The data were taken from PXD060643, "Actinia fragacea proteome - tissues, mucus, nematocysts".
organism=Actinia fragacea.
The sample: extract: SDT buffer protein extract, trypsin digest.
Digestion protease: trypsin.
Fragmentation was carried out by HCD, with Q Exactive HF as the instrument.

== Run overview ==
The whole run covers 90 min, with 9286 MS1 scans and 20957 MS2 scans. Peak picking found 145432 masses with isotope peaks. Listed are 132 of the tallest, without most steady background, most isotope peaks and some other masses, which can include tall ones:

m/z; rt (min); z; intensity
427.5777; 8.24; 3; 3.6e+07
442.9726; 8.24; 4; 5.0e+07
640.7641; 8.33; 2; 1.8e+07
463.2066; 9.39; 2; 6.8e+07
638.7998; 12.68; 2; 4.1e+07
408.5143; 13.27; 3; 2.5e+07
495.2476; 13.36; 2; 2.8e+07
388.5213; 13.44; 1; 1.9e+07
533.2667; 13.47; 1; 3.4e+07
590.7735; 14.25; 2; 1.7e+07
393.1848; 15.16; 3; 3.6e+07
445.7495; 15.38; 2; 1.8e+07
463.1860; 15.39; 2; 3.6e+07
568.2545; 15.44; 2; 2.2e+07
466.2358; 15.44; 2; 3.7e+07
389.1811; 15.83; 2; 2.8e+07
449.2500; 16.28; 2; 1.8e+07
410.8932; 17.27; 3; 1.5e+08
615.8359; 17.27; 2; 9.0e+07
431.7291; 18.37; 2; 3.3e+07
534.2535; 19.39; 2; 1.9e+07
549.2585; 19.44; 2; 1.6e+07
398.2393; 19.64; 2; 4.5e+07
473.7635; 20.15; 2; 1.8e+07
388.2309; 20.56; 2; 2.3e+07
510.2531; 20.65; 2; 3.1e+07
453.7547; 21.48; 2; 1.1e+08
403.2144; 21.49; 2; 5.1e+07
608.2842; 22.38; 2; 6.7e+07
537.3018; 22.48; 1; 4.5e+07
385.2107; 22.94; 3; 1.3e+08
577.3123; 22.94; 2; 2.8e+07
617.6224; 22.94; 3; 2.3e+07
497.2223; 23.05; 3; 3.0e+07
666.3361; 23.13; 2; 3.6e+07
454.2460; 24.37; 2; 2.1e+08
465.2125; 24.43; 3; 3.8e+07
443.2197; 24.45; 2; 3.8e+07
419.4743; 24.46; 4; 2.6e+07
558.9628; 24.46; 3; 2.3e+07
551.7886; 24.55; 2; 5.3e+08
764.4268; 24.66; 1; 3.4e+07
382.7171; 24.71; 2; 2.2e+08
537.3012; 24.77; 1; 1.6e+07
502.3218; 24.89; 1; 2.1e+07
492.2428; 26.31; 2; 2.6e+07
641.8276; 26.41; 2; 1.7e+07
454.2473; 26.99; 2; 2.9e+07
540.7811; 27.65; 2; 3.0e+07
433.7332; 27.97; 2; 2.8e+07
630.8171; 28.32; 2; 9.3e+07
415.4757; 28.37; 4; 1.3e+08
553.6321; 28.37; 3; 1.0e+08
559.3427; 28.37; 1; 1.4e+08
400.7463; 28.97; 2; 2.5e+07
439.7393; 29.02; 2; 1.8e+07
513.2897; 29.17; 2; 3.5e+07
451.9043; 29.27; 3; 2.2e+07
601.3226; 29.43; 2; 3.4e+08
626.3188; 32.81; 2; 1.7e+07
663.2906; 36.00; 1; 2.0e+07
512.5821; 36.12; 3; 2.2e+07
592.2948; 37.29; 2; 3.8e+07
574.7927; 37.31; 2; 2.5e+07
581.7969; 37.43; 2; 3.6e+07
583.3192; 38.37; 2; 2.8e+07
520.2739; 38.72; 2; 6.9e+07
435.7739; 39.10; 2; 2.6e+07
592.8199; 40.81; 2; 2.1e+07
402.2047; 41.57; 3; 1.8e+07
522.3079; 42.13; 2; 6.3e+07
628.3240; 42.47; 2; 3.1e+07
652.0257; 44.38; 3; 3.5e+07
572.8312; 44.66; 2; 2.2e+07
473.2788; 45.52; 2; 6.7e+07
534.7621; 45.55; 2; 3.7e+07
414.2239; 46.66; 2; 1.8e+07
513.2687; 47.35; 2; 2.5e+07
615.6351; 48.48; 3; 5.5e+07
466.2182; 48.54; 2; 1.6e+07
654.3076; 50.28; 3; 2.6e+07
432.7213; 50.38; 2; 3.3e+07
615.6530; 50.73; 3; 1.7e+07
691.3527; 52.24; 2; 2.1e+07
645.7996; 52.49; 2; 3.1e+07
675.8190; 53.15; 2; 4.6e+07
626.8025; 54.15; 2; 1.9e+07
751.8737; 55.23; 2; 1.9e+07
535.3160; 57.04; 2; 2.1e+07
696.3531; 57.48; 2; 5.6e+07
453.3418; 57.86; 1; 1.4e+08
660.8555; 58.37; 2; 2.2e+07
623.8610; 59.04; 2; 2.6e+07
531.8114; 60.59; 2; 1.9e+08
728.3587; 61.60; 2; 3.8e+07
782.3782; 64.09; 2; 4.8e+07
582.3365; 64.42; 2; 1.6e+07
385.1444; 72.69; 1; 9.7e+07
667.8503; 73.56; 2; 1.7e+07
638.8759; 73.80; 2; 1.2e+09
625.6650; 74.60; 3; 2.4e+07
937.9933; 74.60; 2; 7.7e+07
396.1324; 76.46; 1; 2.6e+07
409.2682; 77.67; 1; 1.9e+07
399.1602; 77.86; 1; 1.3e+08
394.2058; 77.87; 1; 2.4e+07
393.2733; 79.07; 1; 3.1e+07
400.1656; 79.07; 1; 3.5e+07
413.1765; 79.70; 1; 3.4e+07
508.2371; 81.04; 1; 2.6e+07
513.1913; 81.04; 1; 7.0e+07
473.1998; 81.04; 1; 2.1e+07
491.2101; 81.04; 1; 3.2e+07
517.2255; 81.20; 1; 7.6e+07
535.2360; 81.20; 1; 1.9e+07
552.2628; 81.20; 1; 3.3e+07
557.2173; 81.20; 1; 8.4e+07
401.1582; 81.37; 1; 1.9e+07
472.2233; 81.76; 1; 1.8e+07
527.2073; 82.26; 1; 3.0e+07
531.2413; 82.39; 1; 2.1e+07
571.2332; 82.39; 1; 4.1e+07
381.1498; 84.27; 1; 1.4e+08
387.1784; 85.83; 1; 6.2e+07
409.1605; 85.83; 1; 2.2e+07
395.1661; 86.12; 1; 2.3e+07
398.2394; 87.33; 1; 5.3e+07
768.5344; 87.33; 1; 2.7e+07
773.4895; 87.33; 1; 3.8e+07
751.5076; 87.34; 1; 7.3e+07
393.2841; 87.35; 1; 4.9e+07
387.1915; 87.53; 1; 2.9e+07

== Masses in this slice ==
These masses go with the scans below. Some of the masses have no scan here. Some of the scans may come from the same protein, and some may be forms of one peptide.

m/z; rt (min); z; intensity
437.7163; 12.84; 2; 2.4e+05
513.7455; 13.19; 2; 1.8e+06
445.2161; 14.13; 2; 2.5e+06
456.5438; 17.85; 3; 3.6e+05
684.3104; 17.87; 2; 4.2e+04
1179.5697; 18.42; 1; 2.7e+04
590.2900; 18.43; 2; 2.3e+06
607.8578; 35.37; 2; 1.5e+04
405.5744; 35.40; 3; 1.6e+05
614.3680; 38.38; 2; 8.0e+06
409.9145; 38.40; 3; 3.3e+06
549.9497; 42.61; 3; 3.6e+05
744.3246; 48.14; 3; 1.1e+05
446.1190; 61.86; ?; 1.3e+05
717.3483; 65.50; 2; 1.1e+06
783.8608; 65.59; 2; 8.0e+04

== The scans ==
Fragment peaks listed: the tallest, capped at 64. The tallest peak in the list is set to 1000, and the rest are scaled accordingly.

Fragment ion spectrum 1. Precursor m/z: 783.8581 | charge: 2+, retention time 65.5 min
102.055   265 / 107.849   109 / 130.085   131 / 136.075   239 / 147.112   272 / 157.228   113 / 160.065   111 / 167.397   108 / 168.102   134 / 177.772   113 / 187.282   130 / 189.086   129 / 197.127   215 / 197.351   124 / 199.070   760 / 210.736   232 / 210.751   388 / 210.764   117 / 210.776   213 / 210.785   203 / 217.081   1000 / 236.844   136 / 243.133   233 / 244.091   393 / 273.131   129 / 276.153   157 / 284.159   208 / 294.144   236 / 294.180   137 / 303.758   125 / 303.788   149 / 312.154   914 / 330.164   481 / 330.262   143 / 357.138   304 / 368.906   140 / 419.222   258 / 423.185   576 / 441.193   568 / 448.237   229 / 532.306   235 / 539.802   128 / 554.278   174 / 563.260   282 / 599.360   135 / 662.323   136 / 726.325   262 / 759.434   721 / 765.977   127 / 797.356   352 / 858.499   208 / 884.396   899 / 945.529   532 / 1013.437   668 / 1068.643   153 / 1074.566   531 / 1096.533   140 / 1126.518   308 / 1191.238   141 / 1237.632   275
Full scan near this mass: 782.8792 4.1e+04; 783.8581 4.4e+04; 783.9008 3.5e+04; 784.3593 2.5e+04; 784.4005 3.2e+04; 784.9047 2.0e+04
Proposed sequence: [-17.0265]-QISELESAYDTAEK
Probability correct: 99%
Annotation: 102.055 [immonium E]; 130.085 [y1-NH3]; 136.075 [immonium Y]; 147.112 [y1]; 197.127 [a2]; 243.133 [internal EL]; 276.153 [y2]; 284.159 [a3]; 294.144 [b3-H2O]; 312.154 [b3]; 330.164 [y3-NH3]; 423.185 [b4-H2O]; 441.193 [b4]; 448.237 [y4]; 554.278 [b5]; 563.260 [y5]; 726.325 [y6]; 797.356 [y7]; 884.396 [y8]; 1013.437 [y9]; 1126.518 [y10]
Apparently also in the isolation window: DTLYESVGAVLQGSK (2+), giving 217.081 [b2]; 419.222 [y4]; 532.306 [y5]; 759.434 [y8]; 858.499 [y9]; 945.529 [y10]; 1074.566 [y11]; 1237.632 [y12]

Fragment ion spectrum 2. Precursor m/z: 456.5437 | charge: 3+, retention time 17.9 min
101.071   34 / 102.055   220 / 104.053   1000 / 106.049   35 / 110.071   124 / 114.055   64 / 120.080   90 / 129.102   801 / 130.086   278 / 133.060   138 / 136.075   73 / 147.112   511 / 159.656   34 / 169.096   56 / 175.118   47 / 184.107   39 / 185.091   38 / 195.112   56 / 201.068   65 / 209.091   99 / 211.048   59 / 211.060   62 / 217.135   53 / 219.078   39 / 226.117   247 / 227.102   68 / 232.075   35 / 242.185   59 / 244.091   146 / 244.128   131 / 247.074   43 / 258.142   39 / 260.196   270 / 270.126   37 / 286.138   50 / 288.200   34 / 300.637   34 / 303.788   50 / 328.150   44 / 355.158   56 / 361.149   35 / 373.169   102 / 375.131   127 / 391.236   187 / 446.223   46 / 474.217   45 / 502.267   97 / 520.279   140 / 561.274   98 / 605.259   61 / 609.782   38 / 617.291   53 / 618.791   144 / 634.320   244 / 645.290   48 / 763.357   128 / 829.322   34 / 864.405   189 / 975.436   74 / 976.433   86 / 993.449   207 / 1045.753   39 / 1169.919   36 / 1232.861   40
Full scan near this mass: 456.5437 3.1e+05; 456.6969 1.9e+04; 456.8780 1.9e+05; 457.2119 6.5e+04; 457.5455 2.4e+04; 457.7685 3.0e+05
Proposed sequence: MDKETENEMLK
Probability correct: 99%
Annotation: 102.055 [immonium E]; 104.053 [immonium M]; 129.102 [y1-H2O]; 130.086 [y1-NH3]; 147.112 [y1]; 219.078 [a2]; 242.185 [y2-H2O]; 244.091 [internal EN]; 244.128 [internal DK]; 247.074 [b2]; 258.142 [internal KE]; 260.196 [y2]; 355.158 [internal DKE-H2O]; 373.169 [internal DKE]; 375.131 [internal NEM]; 391.236 [y3]; 474.217 [internal DKET]; 502.267 [y4-H2O]; 520.279 [y4]; 561.274 [y9 2+]; 605.259 [b5]; 609.782 [y10-H2O 2+]; 617.291 [y5-NH3]; 618.791 [y10 2+]; 634.320 [y5]; 763.357 [y6]; 864.405 [y7]; 975.436 [y8-H2O]; 976.433 [y8-NH3]; 993.449 [y8]

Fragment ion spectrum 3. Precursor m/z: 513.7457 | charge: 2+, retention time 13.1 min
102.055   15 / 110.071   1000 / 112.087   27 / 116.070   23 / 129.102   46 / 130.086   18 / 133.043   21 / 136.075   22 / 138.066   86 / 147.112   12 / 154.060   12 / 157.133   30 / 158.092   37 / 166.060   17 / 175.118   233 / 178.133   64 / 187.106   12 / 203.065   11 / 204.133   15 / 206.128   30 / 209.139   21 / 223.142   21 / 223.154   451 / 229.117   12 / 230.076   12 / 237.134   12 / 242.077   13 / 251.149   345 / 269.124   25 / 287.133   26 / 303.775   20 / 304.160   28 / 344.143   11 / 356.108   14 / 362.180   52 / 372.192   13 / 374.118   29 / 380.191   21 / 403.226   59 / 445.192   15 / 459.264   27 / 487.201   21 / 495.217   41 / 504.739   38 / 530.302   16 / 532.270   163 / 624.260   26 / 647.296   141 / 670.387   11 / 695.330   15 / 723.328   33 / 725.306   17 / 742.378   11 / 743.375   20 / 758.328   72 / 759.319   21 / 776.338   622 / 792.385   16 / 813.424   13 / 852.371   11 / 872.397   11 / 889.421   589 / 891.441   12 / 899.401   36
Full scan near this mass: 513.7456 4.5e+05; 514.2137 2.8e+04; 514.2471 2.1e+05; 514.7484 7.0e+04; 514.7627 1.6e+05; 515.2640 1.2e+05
Proposed sequence: HLEDEVER
Probability correct: 99%
Annotation: 102.055 [immonium E]; 110.071 [immonium H]; 112.087 [immonium R-NH3]; 158.092 [y1-NH3]; 175.118 [y1]; 223.154 [a2]; 229.117 [internal EV]; 251.149 [b2]; 287.133 [y2-NH3]; 304.160 [y2]; 344.143 [internal DEV]; 356.108 [internal EDE-H2O]; 362.180 [b3-H2O]; 374.118 [internal EDE]; 380.191 [b3]; 403.226 [y3]; 487.201 [internal LEDE]; 495.217 [b4]; 504.739 [precursor-H2O 2+]; 532.270 [y4]; 624.260 [b5]; 647.296 [y5]; 695.330 [a6]; 723.328 [b6]; 758.328 [y6-H2O]; 759.319 [y6-NH3]; 776.338 [y6]; 852.371 [b7]; 872.397 [y7-NH3]; 889.421 [y7]

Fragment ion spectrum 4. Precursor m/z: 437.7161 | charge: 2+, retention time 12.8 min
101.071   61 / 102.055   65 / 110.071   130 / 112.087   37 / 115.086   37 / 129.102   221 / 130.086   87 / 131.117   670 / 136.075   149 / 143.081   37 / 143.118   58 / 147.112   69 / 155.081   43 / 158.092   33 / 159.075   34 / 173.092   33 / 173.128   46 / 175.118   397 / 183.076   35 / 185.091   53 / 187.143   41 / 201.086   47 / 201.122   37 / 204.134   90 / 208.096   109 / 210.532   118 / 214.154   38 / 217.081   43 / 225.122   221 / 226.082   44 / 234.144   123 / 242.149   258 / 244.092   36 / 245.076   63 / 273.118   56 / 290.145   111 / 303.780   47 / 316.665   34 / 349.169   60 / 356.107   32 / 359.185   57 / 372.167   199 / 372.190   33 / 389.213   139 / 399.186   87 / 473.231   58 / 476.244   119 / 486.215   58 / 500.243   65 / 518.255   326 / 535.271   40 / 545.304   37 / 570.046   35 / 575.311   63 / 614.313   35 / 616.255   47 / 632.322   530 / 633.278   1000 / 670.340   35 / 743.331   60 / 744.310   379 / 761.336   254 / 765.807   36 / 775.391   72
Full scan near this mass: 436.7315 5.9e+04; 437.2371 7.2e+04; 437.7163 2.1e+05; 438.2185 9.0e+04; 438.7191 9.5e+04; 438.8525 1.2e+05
Proposed sequence: LQDEVDR
Probability correct: 99%
Annotation: 101.071 [immonium Q]; 102.055 [immonium E]; 112.087 [immonium R-NH3]; 158.092 [y1-NH3]; 175.118 [y1]; 214.154 [a2]; 217.081 [internal DE-CO]; 225.122 [b2-NH3]; 242.149 [b2]; 244.092 [internal QD]; 245.076 [internal DE]; 273.118 [y2-NH3]; 290.145 [y2]; 372.167 [y6-H2O 2+]; 372.190 [y3-NH3]; 389.213 [y3]; 486.215 [b4]; 500.243 [y4-H2O]; 518.255 [y4]; 616.255 [y5-NH3]; 633.278 [y5]; 743.331 [y6-H2O]; 744.310 [y6-NH3]; 761.336 [y6]

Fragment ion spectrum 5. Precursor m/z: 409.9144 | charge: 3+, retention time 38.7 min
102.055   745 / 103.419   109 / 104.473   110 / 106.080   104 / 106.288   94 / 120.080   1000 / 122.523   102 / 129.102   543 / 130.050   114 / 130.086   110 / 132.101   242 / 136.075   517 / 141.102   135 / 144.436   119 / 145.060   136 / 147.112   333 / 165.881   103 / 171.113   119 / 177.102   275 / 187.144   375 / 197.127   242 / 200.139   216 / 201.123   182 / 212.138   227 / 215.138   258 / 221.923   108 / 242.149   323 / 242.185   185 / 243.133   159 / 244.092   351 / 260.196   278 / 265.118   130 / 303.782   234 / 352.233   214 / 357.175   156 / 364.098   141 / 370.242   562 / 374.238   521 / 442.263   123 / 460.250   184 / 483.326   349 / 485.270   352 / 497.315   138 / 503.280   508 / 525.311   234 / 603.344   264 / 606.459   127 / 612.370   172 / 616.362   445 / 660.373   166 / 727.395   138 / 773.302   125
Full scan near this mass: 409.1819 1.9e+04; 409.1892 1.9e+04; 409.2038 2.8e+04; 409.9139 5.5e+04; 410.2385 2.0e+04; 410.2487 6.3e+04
Proposed sequence: KLQLEIENLK
Probability correct: 99%
Annotation: 102.055 [immonium E]; 129.102 [y1-H2O]; 130.086 [y1-NH3]; 147.112 [y1]; 242.185 [b2]; 260.196 [y2]; 352.233 [b3-H2O]; 357.175 [internal IEN]; 370.242 [b3]; 374.238 [y3]; 483.326 [b4]; 485.270 [y4-H2O]; 503.280 [y4]; 612.370 [b5]; 616.362 [y5]; 727.395 [y6-H2O]

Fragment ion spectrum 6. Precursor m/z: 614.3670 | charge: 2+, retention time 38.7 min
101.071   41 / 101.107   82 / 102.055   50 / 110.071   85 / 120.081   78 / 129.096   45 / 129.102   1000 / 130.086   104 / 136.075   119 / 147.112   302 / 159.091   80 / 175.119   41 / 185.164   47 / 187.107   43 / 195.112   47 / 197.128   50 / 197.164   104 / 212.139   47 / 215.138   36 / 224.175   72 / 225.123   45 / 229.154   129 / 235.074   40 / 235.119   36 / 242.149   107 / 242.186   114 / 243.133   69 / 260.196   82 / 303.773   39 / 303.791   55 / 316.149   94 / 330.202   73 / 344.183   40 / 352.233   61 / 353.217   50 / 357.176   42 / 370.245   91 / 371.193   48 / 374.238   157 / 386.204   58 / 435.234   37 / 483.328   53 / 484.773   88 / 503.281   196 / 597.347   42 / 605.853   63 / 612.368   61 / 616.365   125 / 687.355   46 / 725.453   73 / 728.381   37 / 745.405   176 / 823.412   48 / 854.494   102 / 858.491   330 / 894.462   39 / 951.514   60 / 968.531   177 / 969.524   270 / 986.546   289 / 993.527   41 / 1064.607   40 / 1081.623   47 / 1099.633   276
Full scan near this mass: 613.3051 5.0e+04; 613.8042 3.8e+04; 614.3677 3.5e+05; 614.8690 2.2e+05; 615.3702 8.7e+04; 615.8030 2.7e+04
The same neutral mass as scan 5, at another charge and at about the same time. Recurring here: that scan's b3, b4, b5, y1, y2, y3, y4 and y5.
Proposed sequence: KLQLEIENLK
Probability correct: 99%
Annotation: 101.071 [immonium Q]; 101.107 [a1]; 102.055 [immonium E]; 129.102 [y1-H2O]; 130.086 [y1-NH3]; 147.112 [y1]; 215.138 [internal LE-CO]; 224.175 [b2-H2O]; 225.123 [internal LE-H2O]; 242.149 [internal LQ]; 242.186 [b2]; 243.133 [internal LE]; 260.196 [y2]; 352.233 [b3-H2O]; 353.217 [b3-NH3]; 357.176 [internal IEN]; 370.245 [b3]; 371.193 [internal QLE]; 374.238 [y3]; 483.328 [b4]; 484.773 [b8 2+]; 503.281 [y4]; 605.853 [precursor-NH3 2+]; 612.368 [b5]; 616.365 [y5]; 725.453 [b6]; 728.381 [y6-NH3]; 745.405 [y6]; 854.494 [b7]; 858.491 [y7]; 951.514 [b8-NH3]; 968.531 [b8]; 969.524 [y8-NH3]; 986.546 [y8]; 1081.623 [b9]; 1099.633 [y9]

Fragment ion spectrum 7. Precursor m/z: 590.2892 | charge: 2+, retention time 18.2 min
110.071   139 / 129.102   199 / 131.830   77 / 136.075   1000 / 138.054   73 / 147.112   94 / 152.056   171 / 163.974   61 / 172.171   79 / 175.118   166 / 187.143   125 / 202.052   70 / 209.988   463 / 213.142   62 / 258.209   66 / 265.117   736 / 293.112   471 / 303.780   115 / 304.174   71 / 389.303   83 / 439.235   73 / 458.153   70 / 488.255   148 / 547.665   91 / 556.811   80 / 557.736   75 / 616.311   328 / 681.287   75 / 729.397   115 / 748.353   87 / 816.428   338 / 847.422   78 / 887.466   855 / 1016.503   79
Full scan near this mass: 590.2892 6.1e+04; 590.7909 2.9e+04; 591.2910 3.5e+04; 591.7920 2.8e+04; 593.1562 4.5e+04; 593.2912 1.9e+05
Proposed sequence: YEASLQNAQR
Probability correct: 99%
Annotation: 136.075 [immonium Y]; 175.118 [y1]; 265.117 [a2]; 293.112 [b2]; 488.255 [y4]; 616.311 [y5]; 729.397 [y6]; 816.428 [y7]; 887.466 [y8]; 1016.503 [y9]

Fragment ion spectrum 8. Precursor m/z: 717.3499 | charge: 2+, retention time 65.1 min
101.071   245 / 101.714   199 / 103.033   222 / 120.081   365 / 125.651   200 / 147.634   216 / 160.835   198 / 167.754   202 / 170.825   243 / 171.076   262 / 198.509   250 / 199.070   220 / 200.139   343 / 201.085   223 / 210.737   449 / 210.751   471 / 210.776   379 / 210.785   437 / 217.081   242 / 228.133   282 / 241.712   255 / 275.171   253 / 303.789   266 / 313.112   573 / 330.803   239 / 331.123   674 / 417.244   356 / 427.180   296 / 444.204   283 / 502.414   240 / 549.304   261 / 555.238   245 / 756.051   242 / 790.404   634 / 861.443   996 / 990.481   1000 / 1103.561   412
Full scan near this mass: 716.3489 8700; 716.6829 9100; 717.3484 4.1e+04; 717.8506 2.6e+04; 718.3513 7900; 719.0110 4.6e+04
Proposed sequence: N[+0.9840]TNLEAMLEAAQK
Probability correct: 98%
Annotation: 101.071 [immonium Q]; 199.070 [b2-H2O]; 200.139 [internal NL-CO]; 201.085 [internal EA]; 217.081 [b2]; 228.133 [internal NL]; 275.171 [y2]; 313.112 [b3-H2O]; 331.123 [b3]; 417.244 [y4]; 427.180 [b4-NH3]; 444.204 [b4]; 555.238 [b5-H2O]; 790.404 [y7]; 861.443 [y8]; 990.481 [y9]; 1103.561 [y10]

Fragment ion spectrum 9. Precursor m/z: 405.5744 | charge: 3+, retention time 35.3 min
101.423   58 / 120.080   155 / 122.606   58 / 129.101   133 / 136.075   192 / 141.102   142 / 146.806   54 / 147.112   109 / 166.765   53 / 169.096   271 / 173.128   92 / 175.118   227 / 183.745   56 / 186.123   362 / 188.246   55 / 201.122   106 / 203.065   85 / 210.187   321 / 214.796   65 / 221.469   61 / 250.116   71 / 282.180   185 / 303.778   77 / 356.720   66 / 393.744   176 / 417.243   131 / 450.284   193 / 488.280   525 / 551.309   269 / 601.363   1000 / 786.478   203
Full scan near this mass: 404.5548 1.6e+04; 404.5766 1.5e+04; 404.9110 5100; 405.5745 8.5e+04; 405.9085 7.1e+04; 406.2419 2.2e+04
Proposed sequence: ISDLK[+57.0215]IALER
Probability correct: 90%
Annotation: 173.128 [a2]; 175.118 [y1]; 201.122 [b2]; 203.065 [internal SD]; 393.744 [y6 2+]; 417.243 [y3]; 450.284 [y7 2+]; 488.280 [y4]; 551.309 [y9 2+]; 601.363 [y5]; 786.478 [y6]

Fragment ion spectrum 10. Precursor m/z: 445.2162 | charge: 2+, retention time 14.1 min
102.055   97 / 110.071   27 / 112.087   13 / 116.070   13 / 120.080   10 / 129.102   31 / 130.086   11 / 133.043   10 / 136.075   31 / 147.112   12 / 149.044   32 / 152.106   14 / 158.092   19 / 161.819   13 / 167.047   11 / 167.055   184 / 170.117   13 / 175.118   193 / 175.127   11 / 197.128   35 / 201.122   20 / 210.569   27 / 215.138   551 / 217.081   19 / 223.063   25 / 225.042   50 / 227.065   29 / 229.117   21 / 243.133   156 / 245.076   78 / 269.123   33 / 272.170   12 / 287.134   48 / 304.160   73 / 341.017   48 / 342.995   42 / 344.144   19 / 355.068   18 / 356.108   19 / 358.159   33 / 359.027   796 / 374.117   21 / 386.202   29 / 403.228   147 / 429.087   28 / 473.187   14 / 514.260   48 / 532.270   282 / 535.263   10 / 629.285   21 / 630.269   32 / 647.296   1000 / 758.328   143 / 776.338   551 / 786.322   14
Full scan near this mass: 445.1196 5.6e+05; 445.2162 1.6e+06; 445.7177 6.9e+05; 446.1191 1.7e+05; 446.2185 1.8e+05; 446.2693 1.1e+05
Against scan 3, this peptide measures about 137.06 Da lighter. Shared peaks include that scan's y1, y2, y3, y4, y5 and y6. Shifted by that mass: that scan's b3 to 243.133 (b2 here), b4 to 358.159 (b3 here).
Proposed sequence: LEDEVER
Probability correct: 95%
Annotation: 102.055 [immonium E]; 112.087 [immonium R-NH3]; 158.092 [y1-NH3]; 175.118 [y1]; 201.122 [internal EV-CO]; 215.138 [a2]; 217.081 [internal ED-CO]; 227.065 [internal ED-H2O]; 229.117 [internal EV]; 243.133 [b2]; 245.076 [internal ED]; 287.134 [y2-NH3]; 304.160 [y2]; 344.144 [internal DEV]; 356.108 [internal EDE-H2O]; 358.159 [b3]; 374.117 [internal EDE]; 386.202 [y3-NH3]; 403.228 [y3]; 473.187 [internal EDEV]; 514.260 [y4-H2O]; 532.270 [y4]; 629.285 [y5-H2O]; 630.269 [y5-NH3]; 647.296 [y5]; 758.328 [y6-H2O]; 776.338 [y6]

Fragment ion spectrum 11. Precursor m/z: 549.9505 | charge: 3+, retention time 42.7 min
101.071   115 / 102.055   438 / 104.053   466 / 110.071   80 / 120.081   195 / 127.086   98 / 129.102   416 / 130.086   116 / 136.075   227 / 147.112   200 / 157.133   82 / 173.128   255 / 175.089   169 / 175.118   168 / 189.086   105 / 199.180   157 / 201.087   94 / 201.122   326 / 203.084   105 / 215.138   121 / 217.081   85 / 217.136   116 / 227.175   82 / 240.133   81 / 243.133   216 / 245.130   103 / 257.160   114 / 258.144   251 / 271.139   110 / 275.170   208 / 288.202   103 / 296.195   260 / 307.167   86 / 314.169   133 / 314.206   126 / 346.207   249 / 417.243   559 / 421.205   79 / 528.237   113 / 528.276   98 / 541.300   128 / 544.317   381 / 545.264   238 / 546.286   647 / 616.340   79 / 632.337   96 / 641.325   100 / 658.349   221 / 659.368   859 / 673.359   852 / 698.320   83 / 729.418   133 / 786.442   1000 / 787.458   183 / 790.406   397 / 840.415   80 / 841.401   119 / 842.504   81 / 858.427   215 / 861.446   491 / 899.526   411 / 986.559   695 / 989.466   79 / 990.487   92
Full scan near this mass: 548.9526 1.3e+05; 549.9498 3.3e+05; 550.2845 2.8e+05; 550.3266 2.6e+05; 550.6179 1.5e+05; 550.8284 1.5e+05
Compared with scan 8, the neutral mass is about 214.14 Da heavier. Recurring here: that scan's y2, y4, y7, y8 and y9. Moved by the same mass: that scan's b3 to 545.264 (b5 here), b4 to 658.349 (b6 here).
Proposed sequence: SKNTNLEAMLEAAQK
Probability correct: 99%
Annotation: 101.071 [immonium Q]; 102.055 [immonium E]; 104.053 [immonium M]; 129.102 [y1-H2O]; 130.086 [y1-NH3]; 147.112 [y1]; 257.160 [y2-H2O]; 258.144 [y2-NH3]; 271.139 [internal AAQ]; 275.170 [y2]; 314.169 [internal LEA]; 346.207 [y3]; 417.243 [y4]; 421.205 [b8-NH3 2+]; 528.237 [b5-NH3]; 528.276 [y5-H2O]; 545.264 [b5]; 546.286 [y5]; 641.325 [b6-NH3]; 658.349 [b6]; 659.368 [y6]; 790.406 [y7]; 840.415 [b8-H2O]; 841.401 [b8-NH3]; 858.427 [b8]; 861.446 [y8]; 989.466 [b9]; 990.487 [y9]

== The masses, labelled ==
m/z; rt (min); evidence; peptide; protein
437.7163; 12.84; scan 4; LQDEVDR; Major antigen-like (A0A6P8ILG1)
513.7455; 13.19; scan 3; HLEDEVER; Major antigen-like (A0A6P8ILG1)
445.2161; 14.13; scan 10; LEDEVER; Major antigen-like (A0A6P8ILG1)
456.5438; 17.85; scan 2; MDKETENEMLK; Major antigen-like (A0A6P8ILG1)
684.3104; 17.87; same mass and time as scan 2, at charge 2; MDKETENEMLK; Major antigen-like (A0A6P8ILG1)
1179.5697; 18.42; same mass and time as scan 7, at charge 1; YEASLQNAQR; Major antigen-like (A0A6P8ILG1)
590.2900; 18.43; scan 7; YEASLQNAQR; Major antigen-like (A0A6P8ILG1)
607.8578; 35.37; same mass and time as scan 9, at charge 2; ISDLK[+57.0215]IALER; Major antigen-like (A0A6P8ILG1)
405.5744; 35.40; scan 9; ISDLK[+57.0215]IALER; Major antigen-like (A0A6P8ILG1)
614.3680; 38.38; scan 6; KLQLEIENLK; Major antigen-like (A0A6P8ILG1)
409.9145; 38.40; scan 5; KLQLEIENLK; Major antigen-like (A0A6P8ILG1)
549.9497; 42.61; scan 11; SKNTNLEAMLEAAQK; Major antigen-like (A0A6P8ILG1)
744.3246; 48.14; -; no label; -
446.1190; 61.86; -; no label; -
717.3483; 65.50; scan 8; N[+0.9840]TNLEAMLEAAQK; Major antigen-like (A0A6P8ILG1)
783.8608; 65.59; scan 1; [-17.0265]-QISELESAYDTAEK; Major antigen-like (A0A6P8ILG1)

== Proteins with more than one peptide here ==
- Scans 1, 2, 3, 4, 5, 6, 7, 8, 9, 10 and 11: 10 peptides of Major antigen-like (LOC116302485, A0A6P8ILG1, Actinia tenebrosa). These scans cover residues 89-98, 130-140, 253-262, 488-497, 514-528, 637-644, 655-668 and 715-721 of its 2835 residues.